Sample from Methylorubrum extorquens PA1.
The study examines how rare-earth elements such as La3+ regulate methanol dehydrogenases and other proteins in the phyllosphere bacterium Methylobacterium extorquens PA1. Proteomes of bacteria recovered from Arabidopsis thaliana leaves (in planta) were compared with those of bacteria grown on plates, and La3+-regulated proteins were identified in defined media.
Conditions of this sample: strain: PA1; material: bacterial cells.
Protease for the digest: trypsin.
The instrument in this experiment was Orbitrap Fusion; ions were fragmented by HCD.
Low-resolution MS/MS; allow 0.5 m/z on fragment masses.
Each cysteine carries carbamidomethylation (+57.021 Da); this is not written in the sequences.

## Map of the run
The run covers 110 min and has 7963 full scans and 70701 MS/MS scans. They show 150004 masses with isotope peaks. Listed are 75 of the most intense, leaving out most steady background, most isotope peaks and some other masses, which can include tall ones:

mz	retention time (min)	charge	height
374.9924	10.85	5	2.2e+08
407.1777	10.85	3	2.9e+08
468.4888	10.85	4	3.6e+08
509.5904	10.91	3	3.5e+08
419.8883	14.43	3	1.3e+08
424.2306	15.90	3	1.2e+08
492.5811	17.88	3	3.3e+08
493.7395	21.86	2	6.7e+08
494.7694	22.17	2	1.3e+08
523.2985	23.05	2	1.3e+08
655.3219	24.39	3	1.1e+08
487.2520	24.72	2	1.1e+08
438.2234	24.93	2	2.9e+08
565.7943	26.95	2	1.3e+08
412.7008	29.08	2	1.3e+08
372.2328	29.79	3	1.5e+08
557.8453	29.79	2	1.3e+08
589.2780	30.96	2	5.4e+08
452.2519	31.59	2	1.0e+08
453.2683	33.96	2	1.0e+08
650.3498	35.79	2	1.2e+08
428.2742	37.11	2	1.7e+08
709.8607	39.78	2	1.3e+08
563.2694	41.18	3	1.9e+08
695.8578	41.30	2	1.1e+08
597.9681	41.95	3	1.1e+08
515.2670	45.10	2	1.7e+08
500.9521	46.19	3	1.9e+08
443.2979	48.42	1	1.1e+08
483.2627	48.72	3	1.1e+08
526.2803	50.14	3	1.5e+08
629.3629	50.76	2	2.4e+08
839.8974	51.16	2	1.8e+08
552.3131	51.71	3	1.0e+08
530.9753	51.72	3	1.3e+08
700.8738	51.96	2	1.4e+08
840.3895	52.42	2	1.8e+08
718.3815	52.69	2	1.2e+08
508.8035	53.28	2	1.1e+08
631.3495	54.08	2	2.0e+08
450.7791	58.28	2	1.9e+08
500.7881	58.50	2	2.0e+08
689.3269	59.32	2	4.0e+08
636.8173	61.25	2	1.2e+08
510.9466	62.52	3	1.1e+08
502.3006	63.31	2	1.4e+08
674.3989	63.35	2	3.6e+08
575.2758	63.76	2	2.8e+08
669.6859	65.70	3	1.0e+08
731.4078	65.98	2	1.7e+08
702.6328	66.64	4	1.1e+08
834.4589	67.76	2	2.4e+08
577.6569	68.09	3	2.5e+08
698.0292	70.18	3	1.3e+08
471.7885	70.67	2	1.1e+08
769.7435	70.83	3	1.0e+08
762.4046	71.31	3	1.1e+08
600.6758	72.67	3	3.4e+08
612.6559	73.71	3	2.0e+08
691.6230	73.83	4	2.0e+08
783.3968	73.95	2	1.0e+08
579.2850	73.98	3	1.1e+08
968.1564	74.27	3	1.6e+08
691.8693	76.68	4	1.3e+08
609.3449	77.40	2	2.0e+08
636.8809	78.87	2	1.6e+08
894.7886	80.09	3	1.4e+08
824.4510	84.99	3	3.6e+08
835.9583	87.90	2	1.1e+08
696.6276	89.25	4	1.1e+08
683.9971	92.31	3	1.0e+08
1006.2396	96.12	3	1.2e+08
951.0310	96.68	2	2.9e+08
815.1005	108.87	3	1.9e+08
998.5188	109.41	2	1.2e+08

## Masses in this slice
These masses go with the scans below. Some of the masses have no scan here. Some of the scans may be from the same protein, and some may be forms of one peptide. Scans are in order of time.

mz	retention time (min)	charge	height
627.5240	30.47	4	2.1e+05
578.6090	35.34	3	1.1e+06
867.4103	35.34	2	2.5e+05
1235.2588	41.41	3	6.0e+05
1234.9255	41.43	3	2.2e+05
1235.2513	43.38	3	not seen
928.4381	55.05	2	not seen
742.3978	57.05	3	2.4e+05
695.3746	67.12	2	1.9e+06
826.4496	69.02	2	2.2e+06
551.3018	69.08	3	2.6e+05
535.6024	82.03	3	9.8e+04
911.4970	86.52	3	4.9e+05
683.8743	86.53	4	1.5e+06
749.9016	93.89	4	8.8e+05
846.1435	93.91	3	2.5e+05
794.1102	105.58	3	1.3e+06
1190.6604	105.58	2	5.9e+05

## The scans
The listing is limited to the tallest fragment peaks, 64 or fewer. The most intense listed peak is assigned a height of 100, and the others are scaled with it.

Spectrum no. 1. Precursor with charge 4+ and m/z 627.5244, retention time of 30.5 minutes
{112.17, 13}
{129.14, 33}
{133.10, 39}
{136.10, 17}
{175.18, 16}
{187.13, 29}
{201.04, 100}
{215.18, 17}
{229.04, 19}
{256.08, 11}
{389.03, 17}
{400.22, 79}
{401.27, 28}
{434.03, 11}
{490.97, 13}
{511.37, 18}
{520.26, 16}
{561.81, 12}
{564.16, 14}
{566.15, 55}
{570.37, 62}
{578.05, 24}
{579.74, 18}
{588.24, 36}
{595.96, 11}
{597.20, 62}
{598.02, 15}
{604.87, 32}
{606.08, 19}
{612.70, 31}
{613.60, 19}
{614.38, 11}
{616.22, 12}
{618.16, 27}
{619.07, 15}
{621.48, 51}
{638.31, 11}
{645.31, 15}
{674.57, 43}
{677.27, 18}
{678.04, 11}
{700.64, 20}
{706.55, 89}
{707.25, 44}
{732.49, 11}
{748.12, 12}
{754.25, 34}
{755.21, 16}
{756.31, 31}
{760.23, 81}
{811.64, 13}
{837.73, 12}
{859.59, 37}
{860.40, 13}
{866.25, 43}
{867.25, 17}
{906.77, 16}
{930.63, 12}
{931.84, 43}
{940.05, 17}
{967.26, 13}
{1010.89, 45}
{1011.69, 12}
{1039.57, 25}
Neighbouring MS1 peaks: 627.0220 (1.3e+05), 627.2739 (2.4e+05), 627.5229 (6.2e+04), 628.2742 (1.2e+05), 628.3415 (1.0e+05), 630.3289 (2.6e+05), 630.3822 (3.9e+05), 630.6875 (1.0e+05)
Proposed sequence: no peptide assigned

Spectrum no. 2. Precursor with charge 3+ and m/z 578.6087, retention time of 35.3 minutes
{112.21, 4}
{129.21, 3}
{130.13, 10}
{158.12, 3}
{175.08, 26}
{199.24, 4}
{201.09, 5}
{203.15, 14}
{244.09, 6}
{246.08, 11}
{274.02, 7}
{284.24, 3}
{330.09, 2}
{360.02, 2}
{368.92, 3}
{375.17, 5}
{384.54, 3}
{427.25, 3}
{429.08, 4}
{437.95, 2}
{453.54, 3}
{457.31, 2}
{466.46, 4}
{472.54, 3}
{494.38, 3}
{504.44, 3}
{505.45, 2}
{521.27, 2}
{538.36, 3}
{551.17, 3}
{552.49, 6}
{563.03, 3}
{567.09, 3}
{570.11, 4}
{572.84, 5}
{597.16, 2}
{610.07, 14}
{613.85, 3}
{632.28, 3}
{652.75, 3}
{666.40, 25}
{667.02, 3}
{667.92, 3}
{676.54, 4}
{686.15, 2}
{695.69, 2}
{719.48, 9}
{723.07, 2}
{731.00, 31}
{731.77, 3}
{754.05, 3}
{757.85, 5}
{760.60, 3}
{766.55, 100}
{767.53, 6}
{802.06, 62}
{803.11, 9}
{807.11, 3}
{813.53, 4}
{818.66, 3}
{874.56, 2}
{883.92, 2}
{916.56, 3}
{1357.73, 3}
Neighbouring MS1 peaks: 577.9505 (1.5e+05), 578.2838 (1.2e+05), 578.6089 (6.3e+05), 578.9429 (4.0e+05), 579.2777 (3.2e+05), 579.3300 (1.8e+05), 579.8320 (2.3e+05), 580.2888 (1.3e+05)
Proposed sequence: MAAELDREVSQEEAR - 99%
Source protein: Flagellar FliJ protein (fliJ, A0A1S1P7F6, Methylorubrum extorquens)
Fragment matches: 158.12 (y1-NH3) | 175.08 (y1) | 203.15 (b2) | 246.08 (y2) | 274.02 (b3) | 375.17 (y3) | 552.49 (y9²⁺) | 610.07 (y10²⁺) | 632.28 (y5) | 666.40 (y11²⁺) | 719.48 (y6) | 731.00 (y12²⁺) | 766.55 (y13²⁺) | 802.06 (y14²⁺) | 916.56 (b8)

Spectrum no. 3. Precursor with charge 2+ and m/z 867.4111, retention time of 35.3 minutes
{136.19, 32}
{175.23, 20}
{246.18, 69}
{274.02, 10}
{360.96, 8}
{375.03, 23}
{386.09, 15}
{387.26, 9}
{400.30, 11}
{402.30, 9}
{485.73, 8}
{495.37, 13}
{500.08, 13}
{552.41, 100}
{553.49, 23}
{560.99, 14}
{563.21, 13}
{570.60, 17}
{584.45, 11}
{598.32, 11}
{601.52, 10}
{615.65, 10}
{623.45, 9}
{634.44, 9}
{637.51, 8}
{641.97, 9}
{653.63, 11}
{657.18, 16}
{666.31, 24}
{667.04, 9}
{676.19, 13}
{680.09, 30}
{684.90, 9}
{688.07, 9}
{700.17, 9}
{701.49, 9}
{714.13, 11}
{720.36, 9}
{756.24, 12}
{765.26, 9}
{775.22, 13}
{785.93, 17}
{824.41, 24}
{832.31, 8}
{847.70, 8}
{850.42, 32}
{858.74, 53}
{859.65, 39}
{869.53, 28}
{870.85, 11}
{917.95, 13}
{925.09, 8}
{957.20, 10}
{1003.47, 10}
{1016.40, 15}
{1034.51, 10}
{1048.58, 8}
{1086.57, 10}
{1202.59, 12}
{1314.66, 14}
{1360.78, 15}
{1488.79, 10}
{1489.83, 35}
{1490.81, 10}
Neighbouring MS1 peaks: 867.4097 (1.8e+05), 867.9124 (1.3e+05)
The same neutral mass as scan 2, at another charge and at about the same time. Recurring here: that scan's b3, y1, y9²⁺ and y11²⁺.
Proposed sequence: MAAELDREVSQEEAR - 99%
Source protein: Flagellar FliJ protein (fliJ, A0A1S1P7F6, Methylorubrum extorquens)
Fragment matches: 175.23 (y1) | 246.18 (y2 or a3) | 274.02 (b3) | 375.03 (y3 or a4) | 552.41 (y9²⁺) | 666.31 (y11²⁺) | 858.74 (parent-H2O²⁺) | 1086.57 (y9-NH3) | 1314.66 (y11-NH3) | 1488.79 (b13)

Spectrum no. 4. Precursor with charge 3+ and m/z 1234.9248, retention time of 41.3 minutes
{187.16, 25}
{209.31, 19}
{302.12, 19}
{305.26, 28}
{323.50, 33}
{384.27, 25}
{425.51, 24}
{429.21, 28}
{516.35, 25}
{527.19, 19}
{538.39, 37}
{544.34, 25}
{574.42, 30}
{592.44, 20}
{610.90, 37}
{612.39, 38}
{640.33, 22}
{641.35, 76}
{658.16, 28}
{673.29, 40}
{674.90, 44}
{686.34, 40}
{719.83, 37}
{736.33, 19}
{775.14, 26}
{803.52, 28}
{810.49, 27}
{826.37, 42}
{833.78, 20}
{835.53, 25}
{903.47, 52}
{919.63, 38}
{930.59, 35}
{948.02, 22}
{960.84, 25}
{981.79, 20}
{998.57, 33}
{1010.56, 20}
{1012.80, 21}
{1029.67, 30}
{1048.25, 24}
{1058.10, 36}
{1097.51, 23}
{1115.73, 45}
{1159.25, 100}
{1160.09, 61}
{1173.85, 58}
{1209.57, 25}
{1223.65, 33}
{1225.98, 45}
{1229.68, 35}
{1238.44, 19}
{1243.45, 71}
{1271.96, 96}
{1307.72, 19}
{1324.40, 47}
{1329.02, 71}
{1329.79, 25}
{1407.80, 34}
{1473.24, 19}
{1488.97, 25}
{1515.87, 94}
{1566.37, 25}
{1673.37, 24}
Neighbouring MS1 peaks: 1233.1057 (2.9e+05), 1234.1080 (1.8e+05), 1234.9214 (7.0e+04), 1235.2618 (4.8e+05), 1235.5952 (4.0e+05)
Proposed sequence: TSGLSGAVSETGNGPAPGAATNNPKPEAATGNPADNPNAK - 90%
Source protein: a variant or close relative of Uncharacterized protein (KEC54_01875, A0AAX3WFX1, Methylorubrum extorquens)
Fragment matches: 429.21 (y4) | 574.42 (b7) | 640.33 (y6-H2O) | 658.16 (y6) | 673.29 (b8) | 826.37 (y8) | 903.47 (y18²⁺) | 960.84 (y19²⁺) | 1115.73 (y36³⁺) | 1159.25 (y24²⁺) | 1243.45 (y26²⁺) | 1271.96 (y27²⁺) | 1329.02 (y28²⁺) | 1407.80 (y30²⁺) | 1515.87 (y32²⁺)

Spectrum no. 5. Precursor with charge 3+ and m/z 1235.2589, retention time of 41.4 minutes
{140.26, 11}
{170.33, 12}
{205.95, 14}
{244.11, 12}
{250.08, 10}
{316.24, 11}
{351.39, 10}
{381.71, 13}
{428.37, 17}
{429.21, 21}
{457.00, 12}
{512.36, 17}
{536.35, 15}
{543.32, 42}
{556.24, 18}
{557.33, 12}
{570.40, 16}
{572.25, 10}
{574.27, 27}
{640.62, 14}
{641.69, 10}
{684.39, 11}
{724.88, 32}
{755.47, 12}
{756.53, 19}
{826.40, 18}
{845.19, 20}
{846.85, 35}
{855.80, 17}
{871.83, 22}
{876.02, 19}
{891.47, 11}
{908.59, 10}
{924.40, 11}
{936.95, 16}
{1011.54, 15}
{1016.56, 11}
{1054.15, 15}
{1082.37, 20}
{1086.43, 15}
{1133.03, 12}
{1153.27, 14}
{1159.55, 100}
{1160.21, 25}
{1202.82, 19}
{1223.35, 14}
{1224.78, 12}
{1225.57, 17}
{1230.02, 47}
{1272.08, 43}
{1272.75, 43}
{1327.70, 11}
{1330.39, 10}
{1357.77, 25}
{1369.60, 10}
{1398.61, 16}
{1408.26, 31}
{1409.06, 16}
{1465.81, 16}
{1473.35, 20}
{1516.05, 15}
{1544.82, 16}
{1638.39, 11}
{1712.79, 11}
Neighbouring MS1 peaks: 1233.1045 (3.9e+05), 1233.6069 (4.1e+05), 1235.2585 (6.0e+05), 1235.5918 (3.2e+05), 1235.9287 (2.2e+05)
Compared with scan 4, this peptide measures about 1.00 Da heavier. Recurring here: that scan's b7, y4, y8, y24²⁺, y27²⁺, y30²⁺ and y32²⁺.
Proposed sequence: TSGLSGAVSETGNGPAPGAATNNPKPEAATGN[+0.9840]PADNPNAK - 50% / TSGLSGAVSETGNGPAPGAATNN[+0.9840]PKPEAATGNPADNPNAK - 10% / TSGLSGAVSETGNGPAPGAATN[+0.9840]NPKPEAATGNPADNPNAK - 10% / other - 30%
Source protein: a variant or close relative of Uncharacterized protein (KEC54_01875, A0AAX3WFX1, Methylorubrum extorquens), if the peptide is right
Fragment matches under the best match: 429.21 (y4) | 543.32 (y5) | 556.24 (b7-H2O) | 574.27 (b7) | 826.40 (y8) | 846.85 (y17²⁺) | 924.40 (y9-NH3) | 1011.54 (y20²⁺) | 1082.37 (y22²⁺ or y11-NH3) | 1159.55 (y24²⁺) | 1272.08 (y27²⁺) | 1357.77 (y29²⁺) | 1369.60 (b16-NH3) | 1408.26 (y30²⁺) | 1465.81 (b17-H2O) | 1516.05 (y32²⁺) | 1638.39 (b36²⁺)

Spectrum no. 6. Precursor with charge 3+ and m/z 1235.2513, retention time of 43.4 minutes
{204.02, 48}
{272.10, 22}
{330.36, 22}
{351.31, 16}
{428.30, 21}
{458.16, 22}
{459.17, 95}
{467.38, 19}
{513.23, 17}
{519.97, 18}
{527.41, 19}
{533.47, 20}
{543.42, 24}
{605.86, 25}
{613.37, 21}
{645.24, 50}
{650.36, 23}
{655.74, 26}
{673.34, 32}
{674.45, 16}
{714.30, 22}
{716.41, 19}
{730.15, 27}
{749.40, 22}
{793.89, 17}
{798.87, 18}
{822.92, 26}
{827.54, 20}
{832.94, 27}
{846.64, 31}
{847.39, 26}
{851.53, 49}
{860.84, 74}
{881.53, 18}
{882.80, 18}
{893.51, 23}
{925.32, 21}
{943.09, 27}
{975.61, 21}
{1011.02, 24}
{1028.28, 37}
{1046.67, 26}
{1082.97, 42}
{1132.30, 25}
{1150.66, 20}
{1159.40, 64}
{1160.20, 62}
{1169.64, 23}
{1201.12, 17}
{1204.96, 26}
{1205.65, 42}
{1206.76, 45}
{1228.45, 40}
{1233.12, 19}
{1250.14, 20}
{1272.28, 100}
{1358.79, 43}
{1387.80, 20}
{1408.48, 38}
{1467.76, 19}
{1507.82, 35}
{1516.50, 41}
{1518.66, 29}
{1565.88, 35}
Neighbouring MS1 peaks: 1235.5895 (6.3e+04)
Proposed sequence: TSGLSGAVSETGN[+0.9840]GPAPGAATNNPKPEAATGNPADNPNAK - 25% / TSGLSGAVSETGNGPAPGAATNNPKPEAATGNPADN[+0.9840]PNAK - 5% / TSGLSGAVSETGNGPAPGAATNN[+0.9840]PKPEAATGNPADNPNAK - 5% / TSGLSGAVSETGNGPAPGAATN[+0.9840]NPKPEAATGNPADNPNAK - 5% / other - 60%
Source protein: a variant or close relative of Uncharacterized protein (KEC54_01875, A0AAX3WFX1, Methylorubrum extorquens), if the peptide is right
Fragment matches under the best match: 272.10 (y5²⁺) | 428.30 (b5-H2O) | 543.42 (y5) | 673.34 (b8) | 674.45 (b8 isotope) | 846.64 (y17²⁺) | 1011.02 (y20²⁺) | 1046.67 (y21²⁺ or b24-H2O²⁺) | 1159.40 (y24²⁺) | 1169.64 (y12) | 1387.80 (b16) | 1408.48 (y30²⁺) | 1467.76 (b17-NH3) | 1516.50 (y32²⁺) | 1565.88 (y33²⁺)

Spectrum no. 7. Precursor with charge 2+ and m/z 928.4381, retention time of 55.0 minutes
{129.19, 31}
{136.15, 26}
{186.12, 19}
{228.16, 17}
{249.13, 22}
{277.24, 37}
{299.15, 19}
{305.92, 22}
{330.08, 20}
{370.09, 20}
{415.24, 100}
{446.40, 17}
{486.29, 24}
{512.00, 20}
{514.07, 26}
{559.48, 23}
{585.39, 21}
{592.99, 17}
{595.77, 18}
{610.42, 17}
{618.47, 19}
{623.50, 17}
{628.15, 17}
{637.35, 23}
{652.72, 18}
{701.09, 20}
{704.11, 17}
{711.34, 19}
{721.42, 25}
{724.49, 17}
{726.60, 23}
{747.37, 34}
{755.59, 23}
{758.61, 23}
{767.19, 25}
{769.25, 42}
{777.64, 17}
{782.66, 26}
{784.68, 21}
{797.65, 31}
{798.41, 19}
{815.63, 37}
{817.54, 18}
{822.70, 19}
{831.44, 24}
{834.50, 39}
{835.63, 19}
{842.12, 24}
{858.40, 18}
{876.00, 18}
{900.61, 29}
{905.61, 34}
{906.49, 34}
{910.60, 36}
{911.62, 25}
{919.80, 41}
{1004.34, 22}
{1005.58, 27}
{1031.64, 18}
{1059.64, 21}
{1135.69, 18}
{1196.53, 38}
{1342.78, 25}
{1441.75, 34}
Proposed sequence: MNEWVHLETSDVPGGGK - 90%
Source protein: Spermidine synthase (KEC54_15595, A0AAX3WAA2, Methylorubrum extorquens)
Fragment matches: 129.19 (y1-H2O) | 186.12 (y2-H2O) | 228.16 (b2-H2O) | 415.24 (y5) | 797.65 (b6) | 817.54 (y9) | 910.60 (b7) | 911.62 (b7 isotope) | 919.80 (parent-H2O²⁺) | 1059.64 (y11) | 1196.53 (y12) | 1342.78 (b11) | 1441.75 (b12)

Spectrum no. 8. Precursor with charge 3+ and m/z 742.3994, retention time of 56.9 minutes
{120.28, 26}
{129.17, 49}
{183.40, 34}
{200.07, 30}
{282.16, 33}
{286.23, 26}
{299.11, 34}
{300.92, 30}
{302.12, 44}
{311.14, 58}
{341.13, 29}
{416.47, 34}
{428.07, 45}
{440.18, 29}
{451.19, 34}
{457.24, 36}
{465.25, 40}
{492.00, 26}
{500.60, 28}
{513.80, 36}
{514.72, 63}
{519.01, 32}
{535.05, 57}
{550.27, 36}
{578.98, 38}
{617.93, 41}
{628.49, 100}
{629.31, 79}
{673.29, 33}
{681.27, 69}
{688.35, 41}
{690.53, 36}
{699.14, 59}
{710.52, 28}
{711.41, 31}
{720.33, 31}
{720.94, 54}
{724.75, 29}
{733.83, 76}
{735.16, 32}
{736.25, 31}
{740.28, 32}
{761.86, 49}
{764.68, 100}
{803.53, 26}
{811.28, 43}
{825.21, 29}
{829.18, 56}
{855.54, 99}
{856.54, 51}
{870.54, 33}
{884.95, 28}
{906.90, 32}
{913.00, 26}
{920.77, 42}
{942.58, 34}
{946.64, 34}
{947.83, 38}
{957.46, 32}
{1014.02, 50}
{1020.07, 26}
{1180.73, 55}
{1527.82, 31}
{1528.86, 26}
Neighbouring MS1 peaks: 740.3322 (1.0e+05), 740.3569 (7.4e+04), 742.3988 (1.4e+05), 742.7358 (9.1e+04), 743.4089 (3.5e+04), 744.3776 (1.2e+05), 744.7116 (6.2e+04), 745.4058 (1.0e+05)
Proposed sequence: AQWALKPGGTLGVWSGTPDRK - 90%
Source protein: Spermidine synthase (KEC54_15595, A0AAX3WAA2, Methylorubrum extorquens)
Fragment matches: 129.17 (y1-H2O) | 200.07 (b2) | 286.23 (y2-NH3) | 440.18 (b4-NH3) | 457.24 (b4) | 673.29 (y6) | 724.75 (b14-H2O²⁺ or b14-NH3²⁺) | 733.83 (b14²⁺) | 764.68 (y15²⁺) | 884.95 (y17²⁺) | 920.77 (y18²⁺) | 946.64 (y8) | 1014.02 (y19²⁺) | 1180.73 (b12) | 1527.82 (y15) | 1528.86 (y15 isotope)

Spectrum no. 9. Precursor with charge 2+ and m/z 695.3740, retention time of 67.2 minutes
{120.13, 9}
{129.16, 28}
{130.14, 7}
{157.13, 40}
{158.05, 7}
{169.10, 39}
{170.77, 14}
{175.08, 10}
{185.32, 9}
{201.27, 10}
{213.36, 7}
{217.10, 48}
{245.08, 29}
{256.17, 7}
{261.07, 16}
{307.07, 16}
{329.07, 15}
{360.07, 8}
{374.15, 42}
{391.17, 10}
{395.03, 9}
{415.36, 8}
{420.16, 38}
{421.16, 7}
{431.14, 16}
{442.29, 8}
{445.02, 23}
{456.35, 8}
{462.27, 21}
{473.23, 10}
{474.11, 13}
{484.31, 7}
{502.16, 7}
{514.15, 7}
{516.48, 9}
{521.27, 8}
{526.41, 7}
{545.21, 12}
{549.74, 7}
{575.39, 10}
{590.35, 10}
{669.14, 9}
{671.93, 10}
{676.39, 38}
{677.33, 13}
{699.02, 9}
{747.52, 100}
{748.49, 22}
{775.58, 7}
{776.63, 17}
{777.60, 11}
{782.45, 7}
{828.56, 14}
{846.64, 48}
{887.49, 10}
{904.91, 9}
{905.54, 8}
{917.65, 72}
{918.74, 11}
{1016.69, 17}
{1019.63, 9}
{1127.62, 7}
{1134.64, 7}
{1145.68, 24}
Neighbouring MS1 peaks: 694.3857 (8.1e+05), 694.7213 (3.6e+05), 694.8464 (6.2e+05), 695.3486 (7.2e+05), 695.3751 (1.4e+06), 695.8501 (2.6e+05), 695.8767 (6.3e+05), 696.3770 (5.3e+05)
Proposed sequence: LMEVAVATLATDR - 99%
Source protein: ATPase (BK022_25865, A0A1S1NZU5, Methylorubrum extorquens)
Fragment matches: 157.13 (y1-H2O) | 175.08 (y1) | 217.10 (a2) | 245.08 (b2) | 374.15 (b3) | 391.17 (y3) | 456.35 (b4-NH3) | 462.27 (y4) | 473.23 (b4) | 516.48 (a5) | 526.41 (b5-H2O) | 575.39 (y5) | 676.39 (y6) | 677.33 (y6 isotope) | 747.52 (y7) | 748.49 (y7 isotope) | 828.56 (y8-H2O) | 846.64 (y8) | 917.65 (y9) | 918.74 (y9 isotope) | 1016.69 (y10) | 1127.62 (y11-H2O) | 1145.68 (y11)

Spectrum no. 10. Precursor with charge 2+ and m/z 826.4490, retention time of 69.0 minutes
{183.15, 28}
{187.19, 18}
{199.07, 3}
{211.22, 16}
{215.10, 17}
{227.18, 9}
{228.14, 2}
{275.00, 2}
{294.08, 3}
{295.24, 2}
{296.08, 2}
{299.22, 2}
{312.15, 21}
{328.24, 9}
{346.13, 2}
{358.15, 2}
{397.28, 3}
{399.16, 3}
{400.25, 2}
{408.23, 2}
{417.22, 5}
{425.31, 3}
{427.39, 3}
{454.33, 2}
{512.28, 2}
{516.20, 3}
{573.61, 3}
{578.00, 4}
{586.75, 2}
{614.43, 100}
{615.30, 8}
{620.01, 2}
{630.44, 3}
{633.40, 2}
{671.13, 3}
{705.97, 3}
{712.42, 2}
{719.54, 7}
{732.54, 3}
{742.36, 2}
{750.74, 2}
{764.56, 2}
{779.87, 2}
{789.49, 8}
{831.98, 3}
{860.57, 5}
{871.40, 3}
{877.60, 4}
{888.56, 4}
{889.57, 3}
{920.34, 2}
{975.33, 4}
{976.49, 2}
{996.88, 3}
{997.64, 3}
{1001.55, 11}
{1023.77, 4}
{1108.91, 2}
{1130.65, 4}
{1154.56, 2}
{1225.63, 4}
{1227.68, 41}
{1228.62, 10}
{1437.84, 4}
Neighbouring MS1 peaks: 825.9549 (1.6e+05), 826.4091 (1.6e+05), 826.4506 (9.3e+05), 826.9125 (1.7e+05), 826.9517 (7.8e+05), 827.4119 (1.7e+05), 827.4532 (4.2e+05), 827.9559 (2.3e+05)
Proposed sequence: TLPIPELNEEVAAQK - 99%
Source protein: ATPase (BK022_25865, A0A1S1NZU5, Methylorubrum extorquens)
Fragment matches: 187.19 (a2) | 215.10 (b2) | 294.08 (b3-H2O) | 312.15 (b3) | 328.24 (y3-H2O) | 346.13 (y3) | 397.28 (a4) | 417.22 (y4) | 425.31 (b4) | 516.20 (y5) | 614.43 (y11²⁺) | 633.40 (b6-H2O) | 671.13 (y12²⁺) | 719.54 (y13²⁺) | 764.56 (b7) | 860.57 (b8-H2O) | 871.40 (y8-NH3) | 888.56 (y8) | 1001.55 (y9) | 1130.65 (y10) | 1227.68 (y11) | 1228.62 (y11 isotope) | 1437.84 (y13)

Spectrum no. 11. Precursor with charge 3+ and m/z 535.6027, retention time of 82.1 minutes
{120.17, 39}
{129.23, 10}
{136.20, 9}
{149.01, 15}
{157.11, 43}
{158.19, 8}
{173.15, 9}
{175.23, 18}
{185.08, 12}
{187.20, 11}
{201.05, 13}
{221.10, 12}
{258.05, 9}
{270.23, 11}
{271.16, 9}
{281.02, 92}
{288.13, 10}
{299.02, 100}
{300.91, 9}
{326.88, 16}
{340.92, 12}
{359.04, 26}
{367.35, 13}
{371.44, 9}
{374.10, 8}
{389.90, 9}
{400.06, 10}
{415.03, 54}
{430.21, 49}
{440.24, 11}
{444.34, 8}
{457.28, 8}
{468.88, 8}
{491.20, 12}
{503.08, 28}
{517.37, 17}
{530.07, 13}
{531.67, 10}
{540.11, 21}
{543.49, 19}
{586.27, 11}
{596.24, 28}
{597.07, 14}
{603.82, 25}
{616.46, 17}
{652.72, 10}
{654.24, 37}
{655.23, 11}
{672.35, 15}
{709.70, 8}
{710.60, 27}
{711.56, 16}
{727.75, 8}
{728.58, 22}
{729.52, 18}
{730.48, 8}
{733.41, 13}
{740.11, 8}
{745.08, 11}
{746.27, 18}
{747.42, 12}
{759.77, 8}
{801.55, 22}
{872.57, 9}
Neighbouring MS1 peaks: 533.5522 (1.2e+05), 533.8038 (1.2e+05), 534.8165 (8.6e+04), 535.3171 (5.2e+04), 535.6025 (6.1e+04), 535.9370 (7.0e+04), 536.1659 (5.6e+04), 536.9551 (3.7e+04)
Proposed sequence: QAAEDAFAEEIAALR - 99%
Source protein: ATPase (BK022_25865, A0A1S1NZU5, Methylorubrum extorquens)
Fragment matches: 120.17 (imm. F) | 157.11 (y1-H2O) | 175.23 (y1) | 270.23 (y2-H2O) | 288.13 (y2) | 367.35 (b7²⁺) | 400.06 (b4) | 430.21 (y4) | 531.67 (b10²⁺) | 543.49 (y5) | 586.27 (b6) | 672.35 (y6) | 733.41 (b7) | 801.55 (y7) | 872.57 (y8)

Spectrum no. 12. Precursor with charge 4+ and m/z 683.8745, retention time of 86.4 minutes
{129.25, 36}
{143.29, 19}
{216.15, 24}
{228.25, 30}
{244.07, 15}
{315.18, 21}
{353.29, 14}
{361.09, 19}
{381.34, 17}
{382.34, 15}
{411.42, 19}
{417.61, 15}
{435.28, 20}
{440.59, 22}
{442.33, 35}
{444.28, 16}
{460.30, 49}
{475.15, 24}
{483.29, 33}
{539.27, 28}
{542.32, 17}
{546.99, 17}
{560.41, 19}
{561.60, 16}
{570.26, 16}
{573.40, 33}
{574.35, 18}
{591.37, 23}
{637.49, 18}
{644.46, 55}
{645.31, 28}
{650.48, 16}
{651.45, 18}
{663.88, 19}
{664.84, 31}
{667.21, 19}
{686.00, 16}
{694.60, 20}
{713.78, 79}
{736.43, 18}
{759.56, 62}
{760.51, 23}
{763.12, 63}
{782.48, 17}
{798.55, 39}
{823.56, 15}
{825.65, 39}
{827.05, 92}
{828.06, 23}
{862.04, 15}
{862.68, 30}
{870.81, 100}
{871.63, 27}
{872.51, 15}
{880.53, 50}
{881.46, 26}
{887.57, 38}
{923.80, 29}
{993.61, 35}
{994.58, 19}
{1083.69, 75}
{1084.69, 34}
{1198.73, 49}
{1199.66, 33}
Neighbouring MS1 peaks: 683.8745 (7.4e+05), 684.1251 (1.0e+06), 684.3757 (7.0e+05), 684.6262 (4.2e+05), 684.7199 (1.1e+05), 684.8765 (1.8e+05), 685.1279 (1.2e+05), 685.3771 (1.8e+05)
Proposed sequence: LSAHDLVSGISGAVVKDPVQDAIVWR - 99%
Source protein: ATPase (BK022_25865, A0A1S1NZU5, Methylorubrum extorquens)
Fragment matches: 381.34 (a4) | 442.33 (y3-H2O) | 444.28 (y7²⁺) | 460.30 (y3) | 542.32 (y9²⁺) | 573.40 (y4) | 637.49 (b6) | 644.46 (y5) | 645.31 (y5 isotope) | 736.43 (b7) | 759.56 (y6) | 760.51 (y6 isotope) | 763.12 (y13²⁺) | 798.55 (y14²⁺) | 823.56 (b8) | 825.65 (b17²⁺) | 827.05 (y15²⁺) | 870.81 (y16²⁺) | 880.53 (b9) | 881.46 (b9 isotope) | 887.57 (y7) | 923.80 (b19²⁺) | 993.61 (b10) | 994.58 (b10 isotope) | 1083.69 (y9) | 1084.69 (y9 isotope) | 1198.73 (y10) | 1199.66 (y10 isotope)

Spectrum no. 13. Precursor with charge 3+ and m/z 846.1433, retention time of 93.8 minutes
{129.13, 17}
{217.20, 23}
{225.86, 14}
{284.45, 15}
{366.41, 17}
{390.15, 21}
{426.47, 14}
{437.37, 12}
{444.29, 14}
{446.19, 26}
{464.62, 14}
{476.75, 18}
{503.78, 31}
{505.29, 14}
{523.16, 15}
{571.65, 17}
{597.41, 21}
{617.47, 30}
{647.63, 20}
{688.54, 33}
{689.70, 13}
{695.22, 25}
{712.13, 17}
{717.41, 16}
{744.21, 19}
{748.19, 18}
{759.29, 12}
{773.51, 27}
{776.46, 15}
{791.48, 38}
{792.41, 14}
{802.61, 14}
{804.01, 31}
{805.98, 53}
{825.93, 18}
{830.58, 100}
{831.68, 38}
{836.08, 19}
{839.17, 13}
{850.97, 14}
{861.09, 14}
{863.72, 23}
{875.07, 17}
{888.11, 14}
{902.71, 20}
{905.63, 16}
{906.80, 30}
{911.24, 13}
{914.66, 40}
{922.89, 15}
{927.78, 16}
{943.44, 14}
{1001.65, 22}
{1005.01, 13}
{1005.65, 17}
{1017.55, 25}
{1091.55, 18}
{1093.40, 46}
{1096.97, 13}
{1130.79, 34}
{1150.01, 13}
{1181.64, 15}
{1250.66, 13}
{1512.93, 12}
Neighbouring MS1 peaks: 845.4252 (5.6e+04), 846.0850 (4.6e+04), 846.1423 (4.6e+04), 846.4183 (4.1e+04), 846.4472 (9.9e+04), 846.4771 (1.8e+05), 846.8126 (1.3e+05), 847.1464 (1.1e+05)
Proposed sequence: RFNTVVLPPPATIEAEIAIVETR - 99%
Source protein: ATPase (BK022_25865, A0A1S1NZU5, Methylorubrum extorquens)
Fragment matches: 129.13 (a1) | 464.62 (b8²⁺) | 617.47 (y5) | 647.63 (b12²⁺) | 688.54 (y6) | 689.70 (y6 isotope) | 695.22 (b13-H2O²⁺) | 717.41 (b6) | 748.19 (y14-H2O²⁺) | 802.61 (a7) | 804.01 (b15²⁺) | 830.58 (b7) | 831.68 (b7 isotope) | 1001.65 (y9) | 1017.55 (b19²⁺) | 1130.79 (y10) | 1181.64 (b22²⁺ or y22-H2O²⁺) | 1512.93 (y14)

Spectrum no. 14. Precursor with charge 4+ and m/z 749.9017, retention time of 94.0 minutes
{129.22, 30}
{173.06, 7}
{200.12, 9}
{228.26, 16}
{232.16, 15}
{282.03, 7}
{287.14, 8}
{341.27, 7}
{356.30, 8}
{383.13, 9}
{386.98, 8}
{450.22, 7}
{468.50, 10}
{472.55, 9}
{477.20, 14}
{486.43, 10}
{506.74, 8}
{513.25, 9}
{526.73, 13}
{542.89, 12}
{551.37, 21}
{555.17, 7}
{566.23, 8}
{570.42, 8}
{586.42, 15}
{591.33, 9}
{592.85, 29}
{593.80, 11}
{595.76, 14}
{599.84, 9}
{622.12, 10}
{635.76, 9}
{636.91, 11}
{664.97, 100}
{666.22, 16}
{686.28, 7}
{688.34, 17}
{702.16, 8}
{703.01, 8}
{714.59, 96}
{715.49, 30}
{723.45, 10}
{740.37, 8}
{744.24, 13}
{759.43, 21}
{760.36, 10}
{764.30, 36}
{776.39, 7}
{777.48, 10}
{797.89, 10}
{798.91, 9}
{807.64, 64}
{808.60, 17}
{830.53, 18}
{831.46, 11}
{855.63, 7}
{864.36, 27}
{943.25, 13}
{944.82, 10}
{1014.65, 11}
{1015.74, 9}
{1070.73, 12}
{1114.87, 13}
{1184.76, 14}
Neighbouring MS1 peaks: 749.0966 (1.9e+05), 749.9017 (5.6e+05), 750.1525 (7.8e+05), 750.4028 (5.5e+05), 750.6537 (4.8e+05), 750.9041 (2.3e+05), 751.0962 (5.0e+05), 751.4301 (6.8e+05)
Proposed sequence: VKQPSGTLSTAEAISVVGSGLALAAHFGDGR - 99%
Source protein: ATPase (BK022_25865, A0A1S1NZU5, Methylorubrum extorquens)
Fragment matches: 228.26 (b2) | 232.16 (y2) | 356.30 (b3) | 450.22 (b9²⁺) | 472.55 (y9²⁺) | 551.37 (y5) | 592.85 (y12²⁺) | 664.97 (y14²⁺) | 688.34 (y6) | 714.59 (y15²⁺) | 759.43 (y7) | 760.36 (y7 isotope) | 764.30 (y16²⁺) | 807.64 (y17²⁺) | 830.53 (y8) | 831.46 (y8 isotope) | 864.36 (y18²⁺) | 1014.65 (y10) | 1015.74 (y10 isotope) | 1070.73 (b11) | 1184.76 (y12)

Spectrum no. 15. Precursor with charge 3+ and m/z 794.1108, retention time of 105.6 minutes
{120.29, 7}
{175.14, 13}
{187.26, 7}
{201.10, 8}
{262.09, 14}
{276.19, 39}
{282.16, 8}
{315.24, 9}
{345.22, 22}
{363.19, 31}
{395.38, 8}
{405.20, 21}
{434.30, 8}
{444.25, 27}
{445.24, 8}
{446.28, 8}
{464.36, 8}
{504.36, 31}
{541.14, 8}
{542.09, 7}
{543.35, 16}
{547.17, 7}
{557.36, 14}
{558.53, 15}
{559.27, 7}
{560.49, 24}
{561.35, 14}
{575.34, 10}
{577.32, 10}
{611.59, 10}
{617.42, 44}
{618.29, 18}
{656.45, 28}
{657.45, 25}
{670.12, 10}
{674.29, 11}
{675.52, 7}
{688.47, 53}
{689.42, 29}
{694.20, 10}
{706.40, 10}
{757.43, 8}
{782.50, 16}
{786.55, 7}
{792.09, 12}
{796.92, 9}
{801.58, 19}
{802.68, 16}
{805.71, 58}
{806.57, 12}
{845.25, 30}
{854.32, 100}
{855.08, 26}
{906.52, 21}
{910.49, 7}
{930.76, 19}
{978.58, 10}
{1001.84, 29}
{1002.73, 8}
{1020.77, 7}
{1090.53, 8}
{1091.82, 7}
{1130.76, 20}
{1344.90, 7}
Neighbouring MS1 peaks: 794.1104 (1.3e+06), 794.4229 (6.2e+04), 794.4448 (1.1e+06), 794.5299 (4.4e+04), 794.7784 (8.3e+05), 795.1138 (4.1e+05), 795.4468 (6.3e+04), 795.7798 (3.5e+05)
Compared with scan 13, this peptide measures about 156.10 Da lighter. Shared peaks include scan 13's y5, y6 and y10.
Proposed sequence: FNTVVLPPPATIEAEIAIVETR - 99%
Source protein: ATPase (BK022_25865, A0A1S1NZU5, Methylorubrum extorquens)
Fragment matches: 175.14 (y1) | 262.09 (b2) | 276.19 (y2) | 345.22 (b3-H2O) | 363.19 (b3) | 405.20 (y3) | 434.30 (a4) | 444.25 (b4-H2O) | 504.36 (y4) | 543.35 (b5-H2O) | 560.49 (b11-H2O²⁺) | 617.42 (y5) | 618.29 (y5 isotope) | 656.45 (b6-H2O) | 688.47 (y6) | 689.42 (y6 isotope) | 801.58 (y7) | 805.71 (y15²⁺) | 845.25 (y16-H2O²⁺) | 854.32 (y16²⁺) | 910.49 (y17²⁺) | 1130.76 (y10) | 1344.90 (y12)

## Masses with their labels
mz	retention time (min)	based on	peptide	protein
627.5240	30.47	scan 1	not assigned	-
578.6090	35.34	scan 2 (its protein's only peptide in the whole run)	MAAELDREVSQEEAR	fliJ (rests on one peptide)
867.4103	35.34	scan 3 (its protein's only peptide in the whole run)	MAAELDREVSQEEAR	fliJ (rests on one peptide)
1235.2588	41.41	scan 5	TSGLSGAVSETGNGPAPGAATNNPKPEAATGN[+0.9840]PADNPNAK (uncertain)	a variant or close relative of Uncharacterized protein (A0AAX3WFX1), if the peptide is right
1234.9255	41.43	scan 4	TSGLSGAVSETGNGPAPGAATNNPKPEAATGNPADNPNAK	a variant or close relative of Uncharacterized protein (A0AAX3WFX1)
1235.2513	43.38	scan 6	TSGLSGAVSETGN[+0.9840]GPAPGAATNNPKPEAATGNPADNPNAK (only a guess)	a variant or close relative of Uncharacterized protein (A0AAX3WFX1), if the peptide is right
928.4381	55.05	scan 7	MNEWVHLETSDVPGGGK	Spermidine synthase (A0AAX3WAA2)
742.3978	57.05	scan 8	AQWALKPGGTLGVWSGTPDRK	Spermidine synthase (A0AAX3WAA2)
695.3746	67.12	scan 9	LMEVAVATLATDR	ATPase (A0A1S1NZU5)
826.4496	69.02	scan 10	TLPIPELNEEVAAQK	ATPase (A0A1S1NZU5)
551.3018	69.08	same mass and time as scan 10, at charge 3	TLPIPELNEEVAAQK	ATPase (A0A1S1NZU5)
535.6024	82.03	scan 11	QAAEDAFAEEIAALR	ATPase (A0A1S1NZU5)
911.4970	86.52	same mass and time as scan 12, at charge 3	LSAHDLVSGISGAVVKDPVQDAIVWR	ATPase (A0A1S1NZU5)
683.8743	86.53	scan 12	LSAHDLVSGISGAVVKDPVQDAIVWR	ATPase (A0A1S1NZU5)
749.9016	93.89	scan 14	VKQPSGTLSTAEAISVVGSGLALAAHFGDGR	ATPase (A0A1S1NZU5)
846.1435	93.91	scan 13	RFNTVVLPPPATIEAEIAIVETR	ATPase (A0A1S1NZU5)
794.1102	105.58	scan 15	FNTVVLPPPATIEAEIAIVETR	ATPase (A0A1S1NZU5)
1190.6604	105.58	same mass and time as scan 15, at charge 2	FNTVVLPPPATIEAEIAIVETR	ATPase (A0A1S1NZU5)

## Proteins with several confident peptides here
- Scans 7 and 8: 2 peptides of Spermidine synthase (KEC54_15595, A0AAX3WAA2, Methylorubrum extorquens). These scans cover residues 1-17 and 168-188 of its 223 residues.
- Scans 9, 10, 11, 12, 13, 14 and 15: 7 peptides of ATPase (BK022_25865, A0A1S1NZU5, Methylorubrum extorquens). These scans cover residues 14-28, 71-83, 183-197, 222-244 and 286-342 of its 366 residues.